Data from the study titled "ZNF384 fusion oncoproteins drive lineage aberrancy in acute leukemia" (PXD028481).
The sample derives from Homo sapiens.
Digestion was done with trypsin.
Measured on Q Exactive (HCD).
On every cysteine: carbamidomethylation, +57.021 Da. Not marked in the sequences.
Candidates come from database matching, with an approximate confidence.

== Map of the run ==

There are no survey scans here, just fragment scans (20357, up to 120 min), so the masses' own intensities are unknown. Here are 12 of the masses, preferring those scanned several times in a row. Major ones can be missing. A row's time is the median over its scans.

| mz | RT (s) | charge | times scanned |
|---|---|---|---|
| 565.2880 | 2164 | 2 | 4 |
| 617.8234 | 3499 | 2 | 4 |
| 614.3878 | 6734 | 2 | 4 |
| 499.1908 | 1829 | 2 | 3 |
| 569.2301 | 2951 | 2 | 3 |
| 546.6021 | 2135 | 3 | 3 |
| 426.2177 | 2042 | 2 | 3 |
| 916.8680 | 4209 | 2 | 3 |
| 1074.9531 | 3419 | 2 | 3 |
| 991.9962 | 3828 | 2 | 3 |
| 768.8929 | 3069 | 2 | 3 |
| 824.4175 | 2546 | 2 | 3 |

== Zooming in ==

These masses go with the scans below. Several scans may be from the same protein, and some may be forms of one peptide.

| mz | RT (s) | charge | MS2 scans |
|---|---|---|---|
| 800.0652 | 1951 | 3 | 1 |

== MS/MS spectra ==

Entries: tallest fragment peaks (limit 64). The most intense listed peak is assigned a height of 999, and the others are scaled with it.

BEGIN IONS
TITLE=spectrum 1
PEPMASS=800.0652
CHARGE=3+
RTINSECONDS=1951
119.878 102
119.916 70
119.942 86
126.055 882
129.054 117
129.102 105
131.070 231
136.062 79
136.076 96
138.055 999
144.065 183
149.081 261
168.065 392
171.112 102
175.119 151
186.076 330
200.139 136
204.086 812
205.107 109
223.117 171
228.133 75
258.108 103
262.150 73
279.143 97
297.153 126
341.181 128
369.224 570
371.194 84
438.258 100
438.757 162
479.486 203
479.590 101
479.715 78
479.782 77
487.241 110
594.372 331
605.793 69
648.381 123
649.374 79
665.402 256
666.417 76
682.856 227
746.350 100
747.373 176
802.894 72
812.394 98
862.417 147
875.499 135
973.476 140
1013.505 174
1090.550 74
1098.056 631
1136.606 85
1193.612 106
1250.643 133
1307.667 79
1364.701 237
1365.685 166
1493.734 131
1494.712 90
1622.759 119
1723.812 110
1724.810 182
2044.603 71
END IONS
Explained peaks: 175.119 [y1 +R], 369.224 [y3 +PP], 594.372 [y5 +PK], 665.402 [y6 +A], 1136.606 [y13], 1250.643 [y15 +GG], 1307.667 [y16 +G], 1364.701 [y17 +G], 682.856 [y17 2+], 1493.734 [y18 +E], 747.373 [y18 2+], 1622.759 [y19 +E], 1723.812 [y20 +T], 862.417 [y20 2+], 171.112 [b2 +VA], 648.381 [y6-NH3], 802.894 [y19-H2O 2+], 341.181 [b4-H2O], 138.055 [ox HexNAc fragment], 144.065 [ox HexNAc fragment], 168.065 [ox HexNAc-2H2O], 186.076 [ox HexNAc-H2O], 204.086 [ox HexNAc], 1098.056 [Y0 2+], 1724.810 [y20 13C]
Best candidate: VASTLTEEGGGGGGGGGSVAPKPPR, carrying O-linked sugar of composition HexNAc1 (+203.079 Da) at an undetermined site
Confidence in the match: 90%
Other contenders: none in contention
Protein: Zinc finger protein 384 (ZNF384, Q8TF68)

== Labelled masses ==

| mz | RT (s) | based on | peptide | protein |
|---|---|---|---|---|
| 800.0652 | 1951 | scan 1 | VASTLTEEGGGGGGGGGSVAPKPPR with O-linked sugar of composition HexNAc1 (+203.079 Da); the site is not settled | ZNF384 |